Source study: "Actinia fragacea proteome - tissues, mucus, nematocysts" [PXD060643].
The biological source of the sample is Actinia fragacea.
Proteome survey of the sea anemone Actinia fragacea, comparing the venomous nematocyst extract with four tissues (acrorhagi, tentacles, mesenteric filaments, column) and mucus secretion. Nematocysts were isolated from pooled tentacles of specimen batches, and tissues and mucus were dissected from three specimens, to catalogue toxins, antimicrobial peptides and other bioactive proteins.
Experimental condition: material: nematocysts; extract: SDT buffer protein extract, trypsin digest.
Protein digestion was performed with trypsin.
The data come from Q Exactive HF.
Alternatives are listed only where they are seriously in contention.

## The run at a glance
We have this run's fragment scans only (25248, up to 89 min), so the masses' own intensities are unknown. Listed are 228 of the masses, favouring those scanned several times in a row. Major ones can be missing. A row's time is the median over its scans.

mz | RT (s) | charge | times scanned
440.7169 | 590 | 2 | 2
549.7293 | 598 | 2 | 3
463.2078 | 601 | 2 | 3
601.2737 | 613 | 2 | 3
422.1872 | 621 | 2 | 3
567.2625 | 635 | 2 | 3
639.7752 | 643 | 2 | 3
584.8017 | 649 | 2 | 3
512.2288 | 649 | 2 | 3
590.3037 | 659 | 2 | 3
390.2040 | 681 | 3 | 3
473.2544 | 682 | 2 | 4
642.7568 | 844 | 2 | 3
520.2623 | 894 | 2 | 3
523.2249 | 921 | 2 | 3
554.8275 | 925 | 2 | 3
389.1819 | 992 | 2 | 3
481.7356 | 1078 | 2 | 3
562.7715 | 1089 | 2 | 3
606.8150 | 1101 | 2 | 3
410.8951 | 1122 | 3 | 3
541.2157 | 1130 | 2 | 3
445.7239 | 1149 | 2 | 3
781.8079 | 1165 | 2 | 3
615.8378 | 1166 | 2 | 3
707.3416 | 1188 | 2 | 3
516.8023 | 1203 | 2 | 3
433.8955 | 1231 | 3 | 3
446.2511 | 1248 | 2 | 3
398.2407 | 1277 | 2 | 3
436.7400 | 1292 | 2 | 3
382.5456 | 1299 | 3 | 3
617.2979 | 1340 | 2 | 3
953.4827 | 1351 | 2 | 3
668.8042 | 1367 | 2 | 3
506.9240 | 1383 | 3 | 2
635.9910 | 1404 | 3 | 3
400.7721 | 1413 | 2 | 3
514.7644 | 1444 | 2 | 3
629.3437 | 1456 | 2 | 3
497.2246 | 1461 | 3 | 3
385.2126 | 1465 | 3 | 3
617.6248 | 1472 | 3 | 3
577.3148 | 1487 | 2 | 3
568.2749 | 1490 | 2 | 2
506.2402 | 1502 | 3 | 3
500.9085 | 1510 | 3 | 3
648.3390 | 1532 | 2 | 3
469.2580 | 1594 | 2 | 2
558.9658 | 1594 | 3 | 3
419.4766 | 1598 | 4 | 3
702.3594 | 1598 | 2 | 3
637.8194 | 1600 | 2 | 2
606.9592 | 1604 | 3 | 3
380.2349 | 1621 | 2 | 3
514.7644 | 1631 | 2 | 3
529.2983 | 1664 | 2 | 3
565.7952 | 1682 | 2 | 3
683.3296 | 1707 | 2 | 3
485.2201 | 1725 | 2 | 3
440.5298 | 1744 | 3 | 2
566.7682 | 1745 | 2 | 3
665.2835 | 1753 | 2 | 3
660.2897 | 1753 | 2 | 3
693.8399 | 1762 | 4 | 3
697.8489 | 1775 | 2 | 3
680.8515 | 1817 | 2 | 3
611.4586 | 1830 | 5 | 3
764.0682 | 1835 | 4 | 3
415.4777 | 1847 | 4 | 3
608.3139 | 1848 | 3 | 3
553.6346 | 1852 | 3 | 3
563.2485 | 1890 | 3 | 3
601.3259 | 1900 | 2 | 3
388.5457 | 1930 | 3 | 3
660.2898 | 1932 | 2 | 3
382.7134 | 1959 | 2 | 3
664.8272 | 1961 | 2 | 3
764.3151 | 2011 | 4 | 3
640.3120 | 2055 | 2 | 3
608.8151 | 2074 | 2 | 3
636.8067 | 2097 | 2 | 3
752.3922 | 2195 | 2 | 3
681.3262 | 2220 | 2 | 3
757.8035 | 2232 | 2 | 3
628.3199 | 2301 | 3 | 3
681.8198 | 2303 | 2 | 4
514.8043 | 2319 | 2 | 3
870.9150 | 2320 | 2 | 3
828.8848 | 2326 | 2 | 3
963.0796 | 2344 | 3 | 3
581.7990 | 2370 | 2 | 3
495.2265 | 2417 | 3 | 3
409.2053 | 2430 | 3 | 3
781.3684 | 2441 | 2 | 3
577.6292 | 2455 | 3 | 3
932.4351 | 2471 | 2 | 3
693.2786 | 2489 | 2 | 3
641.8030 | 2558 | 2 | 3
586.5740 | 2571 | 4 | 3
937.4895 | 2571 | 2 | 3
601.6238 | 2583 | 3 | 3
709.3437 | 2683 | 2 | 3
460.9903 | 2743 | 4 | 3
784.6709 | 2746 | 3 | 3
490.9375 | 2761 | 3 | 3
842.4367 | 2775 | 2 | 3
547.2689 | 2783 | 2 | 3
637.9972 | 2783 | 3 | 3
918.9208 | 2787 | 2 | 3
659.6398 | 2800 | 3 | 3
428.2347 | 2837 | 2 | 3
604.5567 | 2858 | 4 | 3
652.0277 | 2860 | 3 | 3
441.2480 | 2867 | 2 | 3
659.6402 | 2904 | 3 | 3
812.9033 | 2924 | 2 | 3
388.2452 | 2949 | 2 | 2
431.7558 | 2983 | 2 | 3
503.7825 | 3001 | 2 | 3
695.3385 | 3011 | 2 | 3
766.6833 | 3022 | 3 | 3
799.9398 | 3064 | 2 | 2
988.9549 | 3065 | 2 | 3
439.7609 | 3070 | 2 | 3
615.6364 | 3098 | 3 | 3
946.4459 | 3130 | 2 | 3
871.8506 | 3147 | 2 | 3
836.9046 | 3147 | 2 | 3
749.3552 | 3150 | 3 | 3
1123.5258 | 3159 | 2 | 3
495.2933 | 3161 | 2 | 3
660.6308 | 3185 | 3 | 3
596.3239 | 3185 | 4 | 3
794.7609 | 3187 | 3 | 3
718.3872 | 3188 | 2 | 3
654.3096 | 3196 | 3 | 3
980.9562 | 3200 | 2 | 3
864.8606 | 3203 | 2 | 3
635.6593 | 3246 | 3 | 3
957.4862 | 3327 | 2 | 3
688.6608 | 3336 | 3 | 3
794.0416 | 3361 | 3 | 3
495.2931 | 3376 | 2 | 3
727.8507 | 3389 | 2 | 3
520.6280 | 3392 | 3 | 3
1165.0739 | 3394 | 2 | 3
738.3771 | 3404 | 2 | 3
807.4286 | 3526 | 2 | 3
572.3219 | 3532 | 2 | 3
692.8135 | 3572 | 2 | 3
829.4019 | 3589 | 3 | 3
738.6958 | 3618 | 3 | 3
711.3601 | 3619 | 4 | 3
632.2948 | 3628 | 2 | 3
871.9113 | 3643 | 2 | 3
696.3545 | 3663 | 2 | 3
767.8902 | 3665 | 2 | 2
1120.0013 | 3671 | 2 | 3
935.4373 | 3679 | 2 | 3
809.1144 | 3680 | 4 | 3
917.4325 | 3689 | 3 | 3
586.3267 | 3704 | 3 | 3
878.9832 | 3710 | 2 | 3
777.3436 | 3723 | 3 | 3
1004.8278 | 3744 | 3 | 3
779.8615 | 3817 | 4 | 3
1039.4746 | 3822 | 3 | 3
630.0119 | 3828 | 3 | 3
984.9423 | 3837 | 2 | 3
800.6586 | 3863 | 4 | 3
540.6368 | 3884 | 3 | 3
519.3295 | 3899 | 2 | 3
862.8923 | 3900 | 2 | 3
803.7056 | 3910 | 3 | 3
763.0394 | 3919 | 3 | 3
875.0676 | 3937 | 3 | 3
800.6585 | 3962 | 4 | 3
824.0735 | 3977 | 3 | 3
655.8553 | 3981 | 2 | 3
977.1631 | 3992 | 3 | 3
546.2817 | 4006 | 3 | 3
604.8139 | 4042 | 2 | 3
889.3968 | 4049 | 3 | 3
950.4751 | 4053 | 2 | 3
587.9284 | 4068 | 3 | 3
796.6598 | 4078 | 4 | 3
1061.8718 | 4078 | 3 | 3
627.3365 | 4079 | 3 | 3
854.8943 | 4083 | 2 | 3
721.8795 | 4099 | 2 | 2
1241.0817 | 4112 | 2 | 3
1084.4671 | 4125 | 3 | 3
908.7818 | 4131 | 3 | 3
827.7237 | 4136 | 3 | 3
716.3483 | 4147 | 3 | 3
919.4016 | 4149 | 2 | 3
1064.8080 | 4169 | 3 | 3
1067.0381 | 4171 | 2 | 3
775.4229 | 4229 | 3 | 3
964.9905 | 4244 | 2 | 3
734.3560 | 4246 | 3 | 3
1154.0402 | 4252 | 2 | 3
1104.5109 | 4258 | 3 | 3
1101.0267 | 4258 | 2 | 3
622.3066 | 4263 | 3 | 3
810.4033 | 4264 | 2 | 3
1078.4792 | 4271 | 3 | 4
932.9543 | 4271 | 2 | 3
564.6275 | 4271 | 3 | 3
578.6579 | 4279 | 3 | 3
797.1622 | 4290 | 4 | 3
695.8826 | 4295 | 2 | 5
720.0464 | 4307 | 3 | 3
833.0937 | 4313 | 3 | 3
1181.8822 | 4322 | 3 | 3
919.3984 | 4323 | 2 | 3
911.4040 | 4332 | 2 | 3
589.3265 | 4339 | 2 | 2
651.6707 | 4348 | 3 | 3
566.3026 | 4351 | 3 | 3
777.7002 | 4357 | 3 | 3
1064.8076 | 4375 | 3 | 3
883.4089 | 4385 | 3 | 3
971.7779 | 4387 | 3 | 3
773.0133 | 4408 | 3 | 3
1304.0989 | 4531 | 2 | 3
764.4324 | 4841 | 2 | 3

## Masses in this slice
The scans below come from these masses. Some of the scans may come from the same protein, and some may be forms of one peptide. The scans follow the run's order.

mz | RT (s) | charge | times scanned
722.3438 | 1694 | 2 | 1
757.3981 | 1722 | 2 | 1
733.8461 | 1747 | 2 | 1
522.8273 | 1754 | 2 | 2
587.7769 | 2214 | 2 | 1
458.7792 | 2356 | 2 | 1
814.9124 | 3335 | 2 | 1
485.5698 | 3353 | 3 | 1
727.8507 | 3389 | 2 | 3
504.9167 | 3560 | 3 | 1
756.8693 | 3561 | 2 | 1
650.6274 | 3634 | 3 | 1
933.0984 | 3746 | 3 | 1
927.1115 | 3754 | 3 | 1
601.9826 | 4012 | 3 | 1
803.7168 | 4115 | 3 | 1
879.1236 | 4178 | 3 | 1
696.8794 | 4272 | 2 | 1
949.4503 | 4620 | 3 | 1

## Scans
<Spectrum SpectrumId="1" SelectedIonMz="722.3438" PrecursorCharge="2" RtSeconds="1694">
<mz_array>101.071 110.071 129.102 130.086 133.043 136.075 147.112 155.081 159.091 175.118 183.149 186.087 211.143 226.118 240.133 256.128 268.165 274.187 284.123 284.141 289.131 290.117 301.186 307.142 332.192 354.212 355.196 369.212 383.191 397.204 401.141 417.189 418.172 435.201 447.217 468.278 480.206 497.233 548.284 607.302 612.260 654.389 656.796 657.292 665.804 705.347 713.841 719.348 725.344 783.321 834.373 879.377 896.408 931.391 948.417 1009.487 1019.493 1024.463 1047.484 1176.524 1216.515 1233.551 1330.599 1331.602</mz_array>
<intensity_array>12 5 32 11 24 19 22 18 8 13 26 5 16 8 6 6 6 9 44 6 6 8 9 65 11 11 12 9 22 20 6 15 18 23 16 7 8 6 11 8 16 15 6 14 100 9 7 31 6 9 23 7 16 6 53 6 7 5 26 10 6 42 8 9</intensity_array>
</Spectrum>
Peak assignments: none
Leading candidate: no peptide assigned

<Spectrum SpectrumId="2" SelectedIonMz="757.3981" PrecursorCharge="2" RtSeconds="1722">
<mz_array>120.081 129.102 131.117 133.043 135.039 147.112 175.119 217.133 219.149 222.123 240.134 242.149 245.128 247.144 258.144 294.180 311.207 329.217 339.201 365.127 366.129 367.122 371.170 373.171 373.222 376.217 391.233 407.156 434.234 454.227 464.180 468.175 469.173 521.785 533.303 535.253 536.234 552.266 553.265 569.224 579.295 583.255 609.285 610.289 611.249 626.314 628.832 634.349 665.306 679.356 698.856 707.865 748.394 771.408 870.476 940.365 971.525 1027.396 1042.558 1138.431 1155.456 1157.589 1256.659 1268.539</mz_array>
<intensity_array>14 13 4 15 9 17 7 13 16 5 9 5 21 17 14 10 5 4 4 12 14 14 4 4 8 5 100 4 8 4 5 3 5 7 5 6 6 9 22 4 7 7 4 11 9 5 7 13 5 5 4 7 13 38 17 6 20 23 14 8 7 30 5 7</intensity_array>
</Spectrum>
Peak assignments: 147.112 is y1 +K, 533.303 is y4 +NSK[+57.0215], 634.349 is y5 +T, 1157.589 is y10, 579.295 is y10 2+, 1256.659 is y11 +V, 628.832 is y11 2+, 258.144 is b2 +KE, 129.102 is y1-H2O, 240.134 is b2-H2O, 339.201 is b3-H2O, 329.217 is a3, 748.394 is precursor-H2O 2+
Leading candidate: KEVEEAPPTNSK[+57.0215]K (0.35); something unlisted (0.65)
Source protein: WASH complex subunit 2-like (LOC116293910, A0A6P8HXF4, Actinia tenebrosa), if the peptide is right

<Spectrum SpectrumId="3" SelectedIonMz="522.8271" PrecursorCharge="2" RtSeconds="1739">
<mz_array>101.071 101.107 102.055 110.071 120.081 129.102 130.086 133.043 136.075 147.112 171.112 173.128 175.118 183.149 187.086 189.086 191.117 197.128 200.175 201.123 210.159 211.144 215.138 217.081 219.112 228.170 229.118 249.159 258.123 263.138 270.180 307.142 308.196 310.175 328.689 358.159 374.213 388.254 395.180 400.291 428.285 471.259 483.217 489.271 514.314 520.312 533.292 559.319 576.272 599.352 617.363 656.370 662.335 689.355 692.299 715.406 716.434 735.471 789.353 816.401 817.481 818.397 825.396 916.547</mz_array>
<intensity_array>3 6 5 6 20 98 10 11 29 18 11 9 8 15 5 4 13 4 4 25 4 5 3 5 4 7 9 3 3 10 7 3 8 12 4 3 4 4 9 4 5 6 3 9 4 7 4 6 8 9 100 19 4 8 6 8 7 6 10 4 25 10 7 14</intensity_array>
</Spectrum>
Peak assignments: 147.112 is y1 +K, 310.175 is y2 +Y, 520.312 is y4 +PL, 617.363 is y5 +P, 716.434 is y6 +V, 817.481 is y7 +T, 916.547 is y8 +V, 228.170 is b2 +KV, 428.285 is b4 +TV, 735.471 is b7 +PPL, 129.102 is y1-H2O, 130.086 is y1-NH3, 210.159 is b2-H2O, 211.144 is b2-NH3, 101.107 is a1, 200.175 is a2, 400.291 is a4, 514.314 is precursor-NH3 2+, 308.196 is int(PPL), 471.259 is int(PPLY), 136.075 is Imm-Y
Leading candidate: KVTVPPLYK (0.99)
Source protein: 60S ribosomal protein L18a (LOC116301669, A0A6P8IIP3, Actinia tenebrosa)
Probable second peptide in the scan: DIELSDAQR [z=2] - 175.118 is y1, 229.118 is b2, 358.159 is b3, 374.213 is y3, 576.272 is y5, 689.355 is y6, 818.397 is y7

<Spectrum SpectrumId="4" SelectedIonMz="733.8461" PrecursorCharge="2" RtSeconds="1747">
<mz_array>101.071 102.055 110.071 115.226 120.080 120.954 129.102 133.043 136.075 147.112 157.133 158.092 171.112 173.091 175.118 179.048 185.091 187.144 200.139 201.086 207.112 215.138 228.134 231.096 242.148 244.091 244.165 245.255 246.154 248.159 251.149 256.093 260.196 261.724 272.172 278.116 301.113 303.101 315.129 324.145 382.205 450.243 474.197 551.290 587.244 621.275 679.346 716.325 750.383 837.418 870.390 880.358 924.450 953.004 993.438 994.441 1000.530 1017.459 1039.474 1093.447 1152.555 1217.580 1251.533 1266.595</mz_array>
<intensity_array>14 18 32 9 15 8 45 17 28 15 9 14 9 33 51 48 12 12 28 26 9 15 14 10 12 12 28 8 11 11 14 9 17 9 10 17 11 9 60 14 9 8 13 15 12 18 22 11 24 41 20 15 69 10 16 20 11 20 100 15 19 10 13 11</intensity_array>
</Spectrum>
Peak assignments: 175.118 is y1 +R, 450.243 is y3 +FQ, 551.290 is y4 +T, 679.346 is y5 +Q, 750.383 is y6 +A, 837.418 is y7 +S, 924.450 is y8 +S, 1039.474 is y9 +D, 1152.555 is y10 +L, 1266.595 is y11 +N, 201.086 is b2 +AE, 315.129 is b3 +N, 158.092 is y1-NH3, 173.091 is a2, 200.139 is int(NL-CO), 228.134 is int(NL), 244.091 is int(EN), 101.071 is Imm-Q, 102.055 is Imm-E, 120.080 is Imm-F
Leading candidate: AENLDSSAQTFQR (0.99)
Source protein: Vesicle-associated membrane protein 7 (LOC116289903, A0A6P8HAR4, Actinia tenebrosa)

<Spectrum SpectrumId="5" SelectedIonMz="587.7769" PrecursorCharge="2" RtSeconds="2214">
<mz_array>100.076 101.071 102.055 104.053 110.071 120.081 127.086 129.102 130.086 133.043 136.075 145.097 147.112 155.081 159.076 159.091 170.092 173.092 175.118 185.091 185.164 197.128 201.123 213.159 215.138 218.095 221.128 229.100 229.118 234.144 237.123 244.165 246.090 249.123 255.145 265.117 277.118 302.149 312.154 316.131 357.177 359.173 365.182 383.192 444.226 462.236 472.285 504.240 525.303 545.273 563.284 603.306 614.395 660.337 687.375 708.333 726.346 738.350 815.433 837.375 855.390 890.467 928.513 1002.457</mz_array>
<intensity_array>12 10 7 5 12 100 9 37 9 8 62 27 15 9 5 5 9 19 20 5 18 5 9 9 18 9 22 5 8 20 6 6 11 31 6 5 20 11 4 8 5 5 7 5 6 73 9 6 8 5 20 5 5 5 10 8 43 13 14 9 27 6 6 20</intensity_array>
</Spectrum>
Peak assignments: 147.112 is y1 +K, 234.144 is y2 +S, 365.182 is y3 +M, 462.236 is y4 +P, 563.284 is y5 +T, 726.346 is y6 +Y, 855.390 is y7 +E, 1002.457 is y8 +F, 173.092 is b2 +AT, 129.102 is y1-H2O, 130.086 is y1-NH3, 444.226 is y4-H2O, 545.273 is y5-H2O, 708.333 is y6-H2O, 837.375 is y7-H2O, 155.081 is b2-H2O, 302.149 is b3-H2O, 145.097 is a2, 221.128 is int(TF-CO), 229.100 is int(PM), 237.123 is int(YT-CO), 249.123 is int(TF), 265.117 is int(YT), 277.118 is int(FE), 316.131 is int(PMS), 102.055 is Imm-E, 104.053 is Imm-M, 120.081 is Imm-F, 136.075 is Imm-Y
Leading candidate: ATFEYTPMSK (0.99)
Source protein: Uncharacterized protein LOC116294560 (LOC116294560, A0A6P8HR39, Actinia tenebrosa)

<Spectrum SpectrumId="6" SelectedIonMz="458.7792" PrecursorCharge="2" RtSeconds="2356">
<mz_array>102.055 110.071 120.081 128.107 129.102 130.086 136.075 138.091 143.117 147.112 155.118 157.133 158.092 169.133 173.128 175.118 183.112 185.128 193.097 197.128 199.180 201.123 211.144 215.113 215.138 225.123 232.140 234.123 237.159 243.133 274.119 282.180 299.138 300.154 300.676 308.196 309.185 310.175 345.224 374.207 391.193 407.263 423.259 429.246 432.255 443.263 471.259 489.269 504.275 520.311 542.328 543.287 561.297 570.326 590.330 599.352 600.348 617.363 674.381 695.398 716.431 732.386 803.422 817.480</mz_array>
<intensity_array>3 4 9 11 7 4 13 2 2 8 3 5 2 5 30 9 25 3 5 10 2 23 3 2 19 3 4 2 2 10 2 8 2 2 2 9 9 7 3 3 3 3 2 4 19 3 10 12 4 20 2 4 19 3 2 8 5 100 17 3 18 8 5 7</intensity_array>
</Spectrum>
Against scan 3, the neutral mass is about 128.10 Da lighter. Recurring here: that scan's y1, y2, y4, y5, y6 and y7.
Peak assignments: 147.112 is y1 +K, 310.175 is y2 +Y, 423.259 is y3 +L, 520.311 is y4 +P, 617.363 is y5 +P, 309.185 is y5 2+, 716.431 is y6 +V, 817.480 is y7 +T, 201.123 is b2 +VT, 129.102 is y1-H2O, 130.086 is y1-NH3, 300.676 is y5-NH3 2+, 183.112 is b2-H2O, 282.180 is b3-H2O, 173.128 is a2, 169.133 is int(VP-CO), 197.128 is int(VP), 211.144 is int(PL), 308.196 is int(PPL), 374.207 is int(PLY), 407.263 is int(VPPL), 471.259 is int(PPLY), 136.075 is Imm-Y
Leading candidate: VTVPPLYK (0.99)
Source protein: 60S ribosomal protein L18a (LOC116301669, A0A6P8IIP3, Actinia tenebrosa)

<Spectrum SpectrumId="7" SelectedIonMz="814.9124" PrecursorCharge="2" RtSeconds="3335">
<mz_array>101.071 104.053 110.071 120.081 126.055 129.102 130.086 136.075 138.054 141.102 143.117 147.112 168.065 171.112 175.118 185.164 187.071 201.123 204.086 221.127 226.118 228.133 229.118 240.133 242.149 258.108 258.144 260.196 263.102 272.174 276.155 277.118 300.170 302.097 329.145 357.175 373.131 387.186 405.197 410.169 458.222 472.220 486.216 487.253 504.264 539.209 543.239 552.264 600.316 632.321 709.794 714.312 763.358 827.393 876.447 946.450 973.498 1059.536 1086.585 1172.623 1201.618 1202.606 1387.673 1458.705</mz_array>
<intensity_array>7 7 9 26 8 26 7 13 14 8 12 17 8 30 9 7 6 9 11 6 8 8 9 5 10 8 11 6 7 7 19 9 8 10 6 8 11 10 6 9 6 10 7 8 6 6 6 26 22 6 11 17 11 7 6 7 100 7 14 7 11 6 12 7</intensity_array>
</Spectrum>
Peak assignments: 147.112 is y1 +K, 260.196 is y2 +I, 504.264 is y4 +ED, 632.321 is y5 +Q, 763.358 is y6 +M, 876.447 is y7 +L, 973.498 is y8 +P, 487.253 is y8 2+, 1086.585 is y9 +L, 1201.618 is y10 +D, 1387.673 is y12 +GE, 1458.705 is y13 +A, 171.112 is b2 +VA, 242.149 is b3 +A, 543.239 is b6 +GED, 129.102 is y1-H2O, 130.086 is y1-NH3, 143.117 is a2, 258.108 is int(AGE), 302.097 is int(GED), 329.145 is int(AAGE), 373.131 is int(QED), 486.216 is int(QEDI), 714.312 is int(PLMQED), 101.071 is Imm-Q, 104.053 is Imm-M
Leading candidate: VAAGEDLPLMQEDIK (0.99)
Source protein: Uncharacterized protein LOC116294113 (LOC116294113, A0A6P8HPH3, Actinia tenebrosa)

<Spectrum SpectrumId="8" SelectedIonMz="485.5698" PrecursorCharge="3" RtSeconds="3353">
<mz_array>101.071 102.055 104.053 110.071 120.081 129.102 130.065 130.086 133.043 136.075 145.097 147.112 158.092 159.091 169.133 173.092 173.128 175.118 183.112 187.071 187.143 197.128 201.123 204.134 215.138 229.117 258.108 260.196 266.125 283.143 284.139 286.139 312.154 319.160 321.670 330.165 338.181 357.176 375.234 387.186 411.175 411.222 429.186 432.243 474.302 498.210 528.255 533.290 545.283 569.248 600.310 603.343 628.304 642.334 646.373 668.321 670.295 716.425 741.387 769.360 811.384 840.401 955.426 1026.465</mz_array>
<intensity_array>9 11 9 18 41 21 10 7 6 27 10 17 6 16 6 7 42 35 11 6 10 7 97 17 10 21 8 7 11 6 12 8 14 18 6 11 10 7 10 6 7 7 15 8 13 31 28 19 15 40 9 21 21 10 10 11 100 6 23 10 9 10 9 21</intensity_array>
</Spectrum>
Peak assignments: 175.118 is y1 +R, 338.181 is y2 +Y, 498.210 is y3 +C[+57.0215], 569.248 is y4 +A, 670.295 is y5 +T, 769.360 is y6 +V, 840.401 is y7 +A, 955.426 is y8 +D, 1026.465 is y9 +A, 229.117 is b2 +DL, 330.165 is b3 +T, 158.092 is y1-NH3, 312.154 is b3-H2O, 411.222 is b4-H2O, 668.321 is b7-H2O, 201.123 is a2, 145.097 is int(TA-CO), 173.092 is int(TA), 187.071 is int(AD), 187.143 is int(LT-CO), 197.128 is int(LT-H2O), 215.138 is int(LT), 258.108 is int(ADA), 286.139 is int(VAD), 357.176 is int(VADA), 387.186 is int(TVAD), 133.043 is Imm-C(cam), 136.075 is Imm-Y
Leading candidate: DLTVADAVTAC[+57.0215]YR (0.99)
Source protein: 60S ribosomal protein L18a (LOC116301669, A0A6P8IIP3, Actinia tenebrosa)

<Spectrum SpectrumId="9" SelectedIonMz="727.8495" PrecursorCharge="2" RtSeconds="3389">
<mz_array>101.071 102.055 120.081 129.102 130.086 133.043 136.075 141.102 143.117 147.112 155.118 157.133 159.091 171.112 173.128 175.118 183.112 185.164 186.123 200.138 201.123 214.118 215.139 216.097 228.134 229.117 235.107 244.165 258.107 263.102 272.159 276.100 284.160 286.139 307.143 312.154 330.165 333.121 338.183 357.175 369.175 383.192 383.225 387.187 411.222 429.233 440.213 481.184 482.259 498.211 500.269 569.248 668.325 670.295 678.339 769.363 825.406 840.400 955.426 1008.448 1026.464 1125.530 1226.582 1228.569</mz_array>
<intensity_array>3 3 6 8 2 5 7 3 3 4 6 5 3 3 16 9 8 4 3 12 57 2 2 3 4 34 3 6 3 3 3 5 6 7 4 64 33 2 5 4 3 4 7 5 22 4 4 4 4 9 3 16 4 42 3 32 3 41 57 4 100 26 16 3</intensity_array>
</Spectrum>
Same neutral mass as scan 8, in a different charge state. Shared peaks include that scan's y2, y3, y4, y5, y6, y7, y8 and y9.
Peak assignments: 175.118 is y1 +R, 338.183 is y2 +Y, 498.211 is y3 +C[+57.0215], 569.248 is y4 +A, 670.295 is y5 +T, 769.363 is y6 +V, 840.400 is y7 +A, 955.426 is y8 +D, 1026.464 is y9 +A, 1125.530 is y10 +V, 1226.582 is y11 +T, 229.117 is b2 +DL, 330.165 is b3 +T, 429.233 is b4 +V, 500.269 is b5 +A, 481.184 is y3-NH3, 1008.448 is y9-H2O, 312.154 is b3-H2O, 411.222 is b4-H2O, 482.259 is b5-H2O, 668.325 is b7-H2O, 201.123 is a2, 143.117 is int(VA-CO), 171.112 is int(VA), 215.139 is int(LT), 258.107 is int(ADA), 272.159 is int(TVA), 286.139 is int(VAD), 333.121 is int(TAC[+57.0215]), 357.175 is int(VADA), 387.187 is int(TVAD), 133.043 is Imm-C(cam), 136.075 is Imm-Y
Leading candidate: DLTVADAVTAC[+57.0215]YR (0.99)
Source protein: 60S ribosomal protein L18a (LOC116301669, A0A6P8IIP3, Actinia tenebrosa)

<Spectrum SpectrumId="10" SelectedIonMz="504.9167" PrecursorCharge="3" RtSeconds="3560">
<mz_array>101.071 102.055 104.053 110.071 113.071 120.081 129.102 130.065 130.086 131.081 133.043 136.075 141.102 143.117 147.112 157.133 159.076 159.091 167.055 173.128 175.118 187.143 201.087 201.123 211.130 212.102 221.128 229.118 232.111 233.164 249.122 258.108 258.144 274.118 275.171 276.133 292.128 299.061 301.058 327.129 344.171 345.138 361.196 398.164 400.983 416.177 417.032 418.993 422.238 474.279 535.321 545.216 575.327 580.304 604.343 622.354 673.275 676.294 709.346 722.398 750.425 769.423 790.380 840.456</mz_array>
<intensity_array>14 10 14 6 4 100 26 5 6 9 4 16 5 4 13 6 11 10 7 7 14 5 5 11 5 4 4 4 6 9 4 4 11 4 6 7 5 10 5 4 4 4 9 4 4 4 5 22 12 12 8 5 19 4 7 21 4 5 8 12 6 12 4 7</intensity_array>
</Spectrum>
Peak assignments: 147.112 is y1 +K, 275.171 is y2 +Q, 422.238 is y3 +F, 535.321 is y4 +L, 622.354 is y5 +S, 769.423 is y6 +F, 840.456 is y7 +A, 159.076 is b2 +AS, 345.138 is b4 +AD, 416.177 is b5 +A, 545.216 is b6 +E, 673.275 is b7 +Q, 129.102 is y1-H2O, 130.086 is y1-NH3, 258.144 is y2-NH3, 604.343 is y5-H2O, 212.102 is b3-H2O, 327.129 is b4-H2O, 398.164 is b5-H2O, 131.081 is a2, 173.128 is int(SL-CO), 201.087 is int(AE), 201.123 is int(SL), 258.108 is int(EQ), 276.133 is int(FQ), 101.071 is Imm-Q, 102.055 is Imm-E, 120.081 is Imm-F
Leading candidate: ASADAEQAFSLFQK (0.99)
Source protein: Cdc42-interacting protein 4 homolog (LOC116298273, A0A6P8IB18, Actinia tenebrosa)

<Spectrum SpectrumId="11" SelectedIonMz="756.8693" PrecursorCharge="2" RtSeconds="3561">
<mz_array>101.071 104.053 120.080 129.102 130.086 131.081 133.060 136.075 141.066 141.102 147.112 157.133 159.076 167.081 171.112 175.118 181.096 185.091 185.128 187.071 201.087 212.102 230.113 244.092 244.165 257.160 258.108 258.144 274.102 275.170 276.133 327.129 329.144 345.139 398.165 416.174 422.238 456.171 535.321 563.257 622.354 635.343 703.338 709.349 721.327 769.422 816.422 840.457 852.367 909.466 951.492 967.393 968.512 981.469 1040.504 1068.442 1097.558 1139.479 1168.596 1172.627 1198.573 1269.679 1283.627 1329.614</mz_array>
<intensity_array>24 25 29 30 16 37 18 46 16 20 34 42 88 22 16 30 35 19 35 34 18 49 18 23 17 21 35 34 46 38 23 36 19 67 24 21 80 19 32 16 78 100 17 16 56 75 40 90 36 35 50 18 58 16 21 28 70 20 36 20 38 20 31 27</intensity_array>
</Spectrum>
The same neutral mass as scan 10, at another charge and at about the same time. Recurring here: scan 10's b5, y1, y2, y3, y4, y5, y6 and y7.
Peak assignments: 147.112 is y1 +K, 275.170 is y2 +Q, 422.238 is y3 +F, 535.321 is y4 +L, 622.354 is y5 +S, 769.422 is y6 +F, 840.457 is y7 +A, 968.512 is y8 +Q, 1097.558 is y9 +E, 1168.596 is y10 +A, 1283.627 is y11 +D, 159.076 is b2 +AS, 230.113 is b3 +A, 345.139 is b4 +D, 416.174 is b5 +A, 129.102 is y1-H2O, 130.086 is y1-NH3, 257.160 is y2-H2O, 258.144 is y2-NH3, 951.492 is y8-NH3, 141.066 is b2-H2O, 212.102 is b3-H2O, 327.129 is b4-H2O, 398.165 is b5-H2O, 131.081 is a2, 187.071 is int(AD), 201.087 is int(AE), 258.108 is int(EQ), 274.102 is int(SAD), 276.133 is int(FQ), 329.144 is int(AEQ), 101.071 is Imm-Q, 120.080 is Imm-F
Leading candidate: ASADAEQAFSLFQK (0.99)
Source protein: Cdc42-interacting protein 4 homolog (LOC116298273, A0A6P8IB18, Actinia tenebrosa)
Probable second peptide in the scan: AIMGTMTVEEIYR [z=2] - 175.118 is y1, 185.128 is b2, 709.349 is y5, 909.466 is y7, 1040.504 is y8, 1198.573 is y10, 1329.614 is y11

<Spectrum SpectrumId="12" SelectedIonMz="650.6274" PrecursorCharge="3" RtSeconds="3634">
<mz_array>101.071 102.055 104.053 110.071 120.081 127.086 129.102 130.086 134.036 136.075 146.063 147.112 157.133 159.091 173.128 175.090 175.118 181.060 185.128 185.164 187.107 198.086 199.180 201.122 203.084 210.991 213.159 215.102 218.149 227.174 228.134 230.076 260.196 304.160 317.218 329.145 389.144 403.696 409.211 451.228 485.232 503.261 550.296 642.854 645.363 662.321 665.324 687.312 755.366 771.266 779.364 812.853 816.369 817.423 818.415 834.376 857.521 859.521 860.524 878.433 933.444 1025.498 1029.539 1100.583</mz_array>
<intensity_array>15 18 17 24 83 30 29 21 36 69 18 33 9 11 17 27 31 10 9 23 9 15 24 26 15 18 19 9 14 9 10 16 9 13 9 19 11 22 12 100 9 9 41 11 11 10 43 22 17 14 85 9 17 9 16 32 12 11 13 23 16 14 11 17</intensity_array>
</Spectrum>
Peak assignments: none
Leading candidate: no peptide assigned

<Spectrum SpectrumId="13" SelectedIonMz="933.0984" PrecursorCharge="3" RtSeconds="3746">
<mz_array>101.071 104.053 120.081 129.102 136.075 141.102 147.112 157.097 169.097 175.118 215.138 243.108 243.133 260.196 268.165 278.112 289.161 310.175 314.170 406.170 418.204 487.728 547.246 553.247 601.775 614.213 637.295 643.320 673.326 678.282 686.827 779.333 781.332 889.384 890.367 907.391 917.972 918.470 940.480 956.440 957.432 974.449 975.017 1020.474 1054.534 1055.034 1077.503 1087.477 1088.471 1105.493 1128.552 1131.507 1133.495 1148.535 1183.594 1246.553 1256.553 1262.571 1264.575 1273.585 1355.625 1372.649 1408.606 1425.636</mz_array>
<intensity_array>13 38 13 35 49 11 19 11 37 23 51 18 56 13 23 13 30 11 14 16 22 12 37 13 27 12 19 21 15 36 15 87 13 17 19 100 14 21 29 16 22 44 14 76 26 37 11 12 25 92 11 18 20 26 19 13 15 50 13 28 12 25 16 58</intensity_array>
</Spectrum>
Peak assignments: none
Leading candidate: unknown

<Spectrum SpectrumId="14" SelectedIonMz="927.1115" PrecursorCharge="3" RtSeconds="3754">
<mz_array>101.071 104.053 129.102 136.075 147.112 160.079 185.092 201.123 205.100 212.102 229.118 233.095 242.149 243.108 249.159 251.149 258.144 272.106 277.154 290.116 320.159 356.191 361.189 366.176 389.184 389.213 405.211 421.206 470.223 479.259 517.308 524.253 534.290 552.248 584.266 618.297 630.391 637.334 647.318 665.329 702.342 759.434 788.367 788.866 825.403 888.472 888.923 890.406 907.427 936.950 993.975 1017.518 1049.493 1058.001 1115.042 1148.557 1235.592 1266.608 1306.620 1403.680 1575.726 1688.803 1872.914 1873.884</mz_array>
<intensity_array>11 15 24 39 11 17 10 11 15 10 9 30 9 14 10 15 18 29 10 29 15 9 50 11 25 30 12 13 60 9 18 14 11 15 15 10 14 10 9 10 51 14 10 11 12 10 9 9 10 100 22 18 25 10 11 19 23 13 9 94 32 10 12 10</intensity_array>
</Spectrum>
Peak assignments: 147.112 is y1 +K, 389.213 is y4 +GNA, 517.308 is y5 +K, 630.391 is y6 +L, 759.434 is y7 +E, 888.472 is y8 +E, 1017.518 is y9 +E, 1148.557 is y10 +M, 1235.592 is y11 +S, 618.297 is y11 2+, 1306.620 is y12 +A, 1403.680 is y13 +P, 702.342 is y13 2+, 1575.726 is y15 +GD, 788.367 is y15 2+, 1688.803 is y16 +L, 936.950 is y18 2+ +PS, 993.975 is y19 2+ +N, 1058.001 is y20 2+ +Q, 233.095 is b2 +MT, 290.116 is b3 +G, 389.184 is b4 +V, 552.248 is b5 +Y, 665.329 is b6 +L, 907.427 is b8 +QN, 129.102 is y1-H2O, 201.123 is y2-NH3, 1049.493 is y20-NH3 2+, 272.106 is b3-H2O, 647.318 is b6-H2O, 890.406 is b8-NH3, 205.100 is a2, 361.189 is a4, 524.253 is a5, 637.334 is a6, 185.092 is int(PS), 212.102 is int(NP), 242.149 is int(LQ), 243.108 is int(QN), 249.159 is int(YL-CO), 258.144 is int(TGV), 277.154 is int(YL), 320.159 is int(GVY), 356.191 is int(LQN), 405.211 is int(YLQ), 421.206 is int(TGVY), 470.223 is int(PSLGD), 101.071 is Imm-Q, 104.053 is Imm-M, 136.075 is Imm-Y, 788.866 is y15 2+ 13C
Leading candidate: MTGVYLQNPSLGDPASMEEELKGNAK (0.99)
Source protein: Cdc42-interacting protein 4 homolog (LOC116298273, A0A6P8IB18, Actinia tenebrosa)

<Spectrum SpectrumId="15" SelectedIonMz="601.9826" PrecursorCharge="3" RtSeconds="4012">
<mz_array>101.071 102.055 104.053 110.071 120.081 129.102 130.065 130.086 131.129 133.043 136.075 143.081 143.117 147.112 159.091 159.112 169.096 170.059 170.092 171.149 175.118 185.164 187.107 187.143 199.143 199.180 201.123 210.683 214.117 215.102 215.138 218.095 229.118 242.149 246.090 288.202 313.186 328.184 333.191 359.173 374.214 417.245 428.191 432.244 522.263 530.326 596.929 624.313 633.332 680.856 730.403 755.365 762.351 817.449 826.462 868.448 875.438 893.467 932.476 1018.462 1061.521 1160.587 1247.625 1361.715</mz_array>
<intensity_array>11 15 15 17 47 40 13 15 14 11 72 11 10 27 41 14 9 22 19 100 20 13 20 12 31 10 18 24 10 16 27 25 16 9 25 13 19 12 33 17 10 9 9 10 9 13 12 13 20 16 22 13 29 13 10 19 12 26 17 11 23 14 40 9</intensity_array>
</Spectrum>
Peak assignments: 147.112 is y1 +K, 333.191 is y2 +W, 633.332 is y5 +GKD, 817.449 is y7 +AL, 932.476 is y8 +D, 1061.521 is y9 +E, 1160.587 is y10 +V, 1247.625 is y11 +S, 624.313 is y11 2+, 680.856 is y12 2+ +L, 199.143 is b2 +VV, 313.186 is b3 +N, 129.102 is y1-H2O, 130.086 is y1-NH3, 522.263 is y9-H2O 2+, 171.149 is a2, 242.149 is int(ALG), 359.173 is int(NML), 102.055 is Imm-E, 104.053 is Imm-M, 159.091 is Imm-W
Leading candidate: VVNMLSVEDALGKDWK (0.99)
Source protein: Uncharacterized protein LOC116290055 (LOC116290055, A0A6P8HJX8, Actinia tenebrosa)

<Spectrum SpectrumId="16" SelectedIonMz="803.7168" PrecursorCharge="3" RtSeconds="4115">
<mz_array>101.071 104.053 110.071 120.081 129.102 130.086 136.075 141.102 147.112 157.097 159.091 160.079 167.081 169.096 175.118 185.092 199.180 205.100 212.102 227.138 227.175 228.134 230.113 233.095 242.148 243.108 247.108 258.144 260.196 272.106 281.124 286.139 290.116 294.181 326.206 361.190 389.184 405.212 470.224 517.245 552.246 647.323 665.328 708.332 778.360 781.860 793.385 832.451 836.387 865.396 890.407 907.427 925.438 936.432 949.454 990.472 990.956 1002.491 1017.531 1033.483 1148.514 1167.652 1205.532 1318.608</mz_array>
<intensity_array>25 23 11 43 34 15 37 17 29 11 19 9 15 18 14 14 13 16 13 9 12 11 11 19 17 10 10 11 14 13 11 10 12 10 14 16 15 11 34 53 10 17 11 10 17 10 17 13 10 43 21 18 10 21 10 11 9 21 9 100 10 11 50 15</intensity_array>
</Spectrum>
Relative to scan 14, the neutral mass is about 370.18 Da lighter. Recurring here: scan 14's b2, b3, b4, b5, b6, b8 and y1. Shifted by that mass: scan 14's y9 to 647.323 (y5 here), y10 to 778.360 (y6 here), y11 to 865.396 (y7 here), y12 to 936.432 (y8 here), y13 to 1033.483 (y9 here).
Peak assignments: 147.112 is y1 +K, 260.196 is y2 +L, 647.323 is y5 +EEE, 778.360 is y6 +M, 865.396 is y7 +S, 936.432 is y8 +A, 1033.483 is y9 +P, 517.245 is y9 2+, 1148.514 is y10 +D, 1205.532 is y11 +G, 1318.608 is y12 +L, 233.095 is b2 +MT, 290.116 is b3 +G, 389.184 is b4 +V, 552.246 is b5 +Y, 665.328 is b6 +L, 793.385 is b7 +Q, 907.427 is b8 +N, 129.102 is y1-H2O, 130.086 is y1-NH3, 272.106 is b3-H2O, 890.407 is b8-NH3, 205.100 is a2, 361.190 is a4, 141.102 is int(PA-CO), 157.097 is int(GV), 167.081 is int(PS-H2O), 169.096 is int(PA), 185.092 is int(PS), 212.102 is int(NP), 242.148 is int(LQ), 243.108 is int(QN), 258.144 is int(TGV), 286.139 is int(LGD), 405.212 is int(YLQ), 470.224 is int(PSLGD), 101.071 is Imm-Q, 104.053 is Imm-M, 136.075 is Imm-Y
Leading candidate: MTGVYLQNPSLGDPASMEEELK (0.99)
Source protein: Cdc42-interacting protein 4 homolog (LOC116298273, A0A6P8IB18, Actinia tenebrosa)

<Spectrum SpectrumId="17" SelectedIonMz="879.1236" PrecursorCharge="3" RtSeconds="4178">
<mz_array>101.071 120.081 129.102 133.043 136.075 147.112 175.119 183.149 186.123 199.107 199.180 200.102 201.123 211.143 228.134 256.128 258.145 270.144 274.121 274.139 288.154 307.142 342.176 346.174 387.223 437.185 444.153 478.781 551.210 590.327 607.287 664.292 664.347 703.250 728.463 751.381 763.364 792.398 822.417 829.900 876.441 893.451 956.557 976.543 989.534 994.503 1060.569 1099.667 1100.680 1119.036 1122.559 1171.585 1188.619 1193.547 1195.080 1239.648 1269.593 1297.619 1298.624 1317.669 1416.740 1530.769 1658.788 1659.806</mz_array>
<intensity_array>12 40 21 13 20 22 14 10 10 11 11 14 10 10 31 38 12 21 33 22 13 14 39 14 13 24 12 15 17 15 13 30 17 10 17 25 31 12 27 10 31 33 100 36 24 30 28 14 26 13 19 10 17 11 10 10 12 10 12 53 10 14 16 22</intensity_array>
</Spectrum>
Peak assignments: none
Leading candidate: no peptide assigned

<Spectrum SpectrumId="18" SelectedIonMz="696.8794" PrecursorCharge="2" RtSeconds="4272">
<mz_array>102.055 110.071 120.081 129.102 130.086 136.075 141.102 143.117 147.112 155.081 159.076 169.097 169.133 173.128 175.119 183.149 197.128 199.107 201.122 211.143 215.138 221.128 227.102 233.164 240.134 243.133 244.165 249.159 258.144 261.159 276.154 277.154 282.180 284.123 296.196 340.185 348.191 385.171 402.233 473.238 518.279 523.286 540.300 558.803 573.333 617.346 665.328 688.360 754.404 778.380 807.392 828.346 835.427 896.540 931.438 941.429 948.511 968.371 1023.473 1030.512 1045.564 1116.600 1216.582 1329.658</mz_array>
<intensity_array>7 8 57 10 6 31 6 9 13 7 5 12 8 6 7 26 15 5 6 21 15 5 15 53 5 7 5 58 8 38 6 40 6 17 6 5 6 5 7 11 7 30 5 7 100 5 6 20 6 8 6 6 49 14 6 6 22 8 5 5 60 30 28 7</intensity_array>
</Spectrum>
Peak assignments: 175.119 is y1 +R, 573.333 is y5, 688.360 is y6 +D, 835.427 is y7 +F, 948.511 is y8 +L, 1045.564 is y9 +P, 523.286 is y9 2+, 1116.600 is y10 +A, 558.803 is y10 2+, 277.154 is b2 +YI, 348.191 is b3 +A, 249.159 is a2, 141.102 is int(AP-CO), 169.097 is int(AP), 183.149 is int(PL-CO), 197.128 is int(LT-H2O), 211.143 is int(PL), 215.138 is int(LT), 233.164 is int(LF-CO), 261.159 is int(LF), 282.180 is int(IAP), 473.238 is int(PLFD), 120.081 is Imm-F, 136.075 is Imm-Y
Leading candidate: YIAPLFDPLTSR (0.99)
Source protein: Uncharacterized protein C05D11.1-like (LOC116296177, A0A6P8HX83, Actinia tenebrosa)

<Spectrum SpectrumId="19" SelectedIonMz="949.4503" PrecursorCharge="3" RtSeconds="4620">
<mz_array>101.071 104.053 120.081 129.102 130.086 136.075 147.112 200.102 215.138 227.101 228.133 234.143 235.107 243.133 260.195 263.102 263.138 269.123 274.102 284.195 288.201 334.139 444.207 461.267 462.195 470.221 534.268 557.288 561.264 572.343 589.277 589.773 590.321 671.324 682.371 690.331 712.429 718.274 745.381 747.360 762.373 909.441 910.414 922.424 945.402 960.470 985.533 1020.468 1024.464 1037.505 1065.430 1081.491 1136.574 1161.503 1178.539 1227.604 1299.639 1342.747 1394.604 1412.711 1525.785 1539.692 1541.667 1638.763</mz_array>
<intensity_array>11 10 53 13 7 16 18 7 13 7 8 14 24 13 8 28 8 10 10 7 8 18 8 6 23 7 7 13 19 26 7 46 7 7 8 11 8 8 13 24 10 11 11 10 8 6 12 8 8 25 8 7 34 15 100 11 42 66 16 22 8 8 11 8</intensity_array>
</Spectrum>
Peak assignments: 147.112 is y1 +K, 234.143 is y2 +S, 461.267 is y4 +NL, 690.331 is y6 +ND, 747.360 is y7 +G, 910.414 is y8 +Y, 1024.464 is y9 +N, 1081.491 is y10 +G, 1178.539 is y11 +P, 589.773 is y11 2+, 1394.604 is y13 +SE, 1541.667 is y14 +F, 263.102 is b2 +DF, 334.139 is b3 +A, 462.195 is b4 +Q, 561.264 is b5 +V, 745.381 is b7 +LA, 960.470 is b9 +SQ, 129.102 is y1-H2O, 130.086 is y1-NH3, 1161.503 is y11-NH3, 235.107 is a2, 200.102 is int(AQ), 215.138 is int(TL), 227.101 is int(EP), 228.133 is int(QV), 269.123 is int(PGN), 284.195 is int(VLA), 101.071 is Imm-Q, 104.053 is Imm-M, 120.081 is Imm-F, 136.075 is Imm-Y
Leading candidate: DFAQVLASQMTLFSEPGNYGNDNLSK (0.99)
Source protein: Vesicle-associated membrane protein 7 (LOC116289903, A0A6P8HAR4, Actinia tenebrosa)

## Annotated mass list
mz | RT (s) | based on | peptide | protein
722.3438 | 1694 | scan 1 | unknown | -
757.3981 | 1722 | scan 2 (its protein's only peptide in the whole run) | KEVEEAPPTNSK[+57.0215]K (only a guess) | WASH complex subunit 2-like (A0A6P8HXF4), if the peptide is right (rests on one peptide)
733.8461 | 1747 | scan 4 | AENLDSSAQTFQR | Vesicle-associated membrane protein 7 (A0A6P8HAR4)
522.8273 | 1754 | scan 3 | KVTVPPLYK | 60S ribosomal protein L18a (A0A6P8IIP3)
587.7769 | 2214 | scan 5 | ATFEYTPMSK | Uncharacterized protein LOC116294560 (A0A6P8HR39)
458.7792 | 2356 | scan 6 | VTVPPLYK | 60S ribosomal protein L18a (A0A6P8IIP3)
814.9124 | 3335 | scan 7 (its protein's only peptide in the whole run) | VAAGEDLPLMQEDIK | Uncharacterized protein LOC116294113 (A0A6P8HPH3) (rests on one peptide)
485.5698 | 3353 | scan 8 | DLTVADAVTAC[+57.0215]YR | 60S ribosomal protein L18a (A0A6P8IIP3)
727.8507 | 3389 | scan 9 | DLTVADAVTAC[+57.0215]YR | 60S ribosomal protein L18a (A0A6P8IIP3)
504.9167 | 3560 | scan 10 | ASADAEQAFSLFQK | Cdc42-interacting protein 4 homolog (A0A6P8IB18)
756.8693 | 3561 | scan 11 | ASADAEQAFSLFQK | Cdc42-interacting protein 4 homolog (A0A6P8IB18)
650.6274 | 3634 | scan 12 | unknown | -
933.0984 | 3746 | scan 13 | unknown | -
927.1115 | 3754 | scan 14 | MTGVYLQNPSLGDPASMEEELKGNAK | Cdc42-interacting protein 4 homolog (A0A6P8IB18)
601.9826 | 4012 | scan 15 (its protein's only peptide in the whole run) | VVNMLSVEDALGKDWK | Uncharacterized protein LOC116290055 (A0A6P8HJX8) (rests on one peptide)
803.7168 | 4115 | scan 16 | MTGVYLQNPSLGDPASMEEELK | Cdc42-interacting protein 4 homolog (A0A6P8IB18)
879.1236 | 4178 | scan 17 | unknown | -
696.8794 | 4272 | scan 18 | YIAPLFDPLTSR | Uncharacterized protein C05D11.1-like (A0A6P8HX83)
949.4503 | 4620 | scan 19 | DFAQVLASQMTLFSEPGNYGNDNLSK | Vesicle-associated membrane protein 7 (A0A6P8HAR4)

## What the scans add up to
- Scans 3, 6, 8 and 9: 3 peptides of 60S ribosomal protein L18a (LOC116301669, A0A6P8IIP3, Actinia tenebrosa). These scans cover residues 21-29 and 99-111 of its 176 residues.
- Scans 4 and 19: 2 peptides of Vesicle-associated membrane protein 7 (LOC116289903, A0A6P8HAR4, Actinia tenebrosa). These scans cover residues 106-131 and 164-176 of its 218 residues.
- Scans 10, 11, 14 and 16: 3 peptides of Cdc42-interacting protein 4 homolog (LOC116298273, A0A6P8IB18, Actinia tenebrosa). These scans cover residues 142-155 and 360-385 of its 514 residues.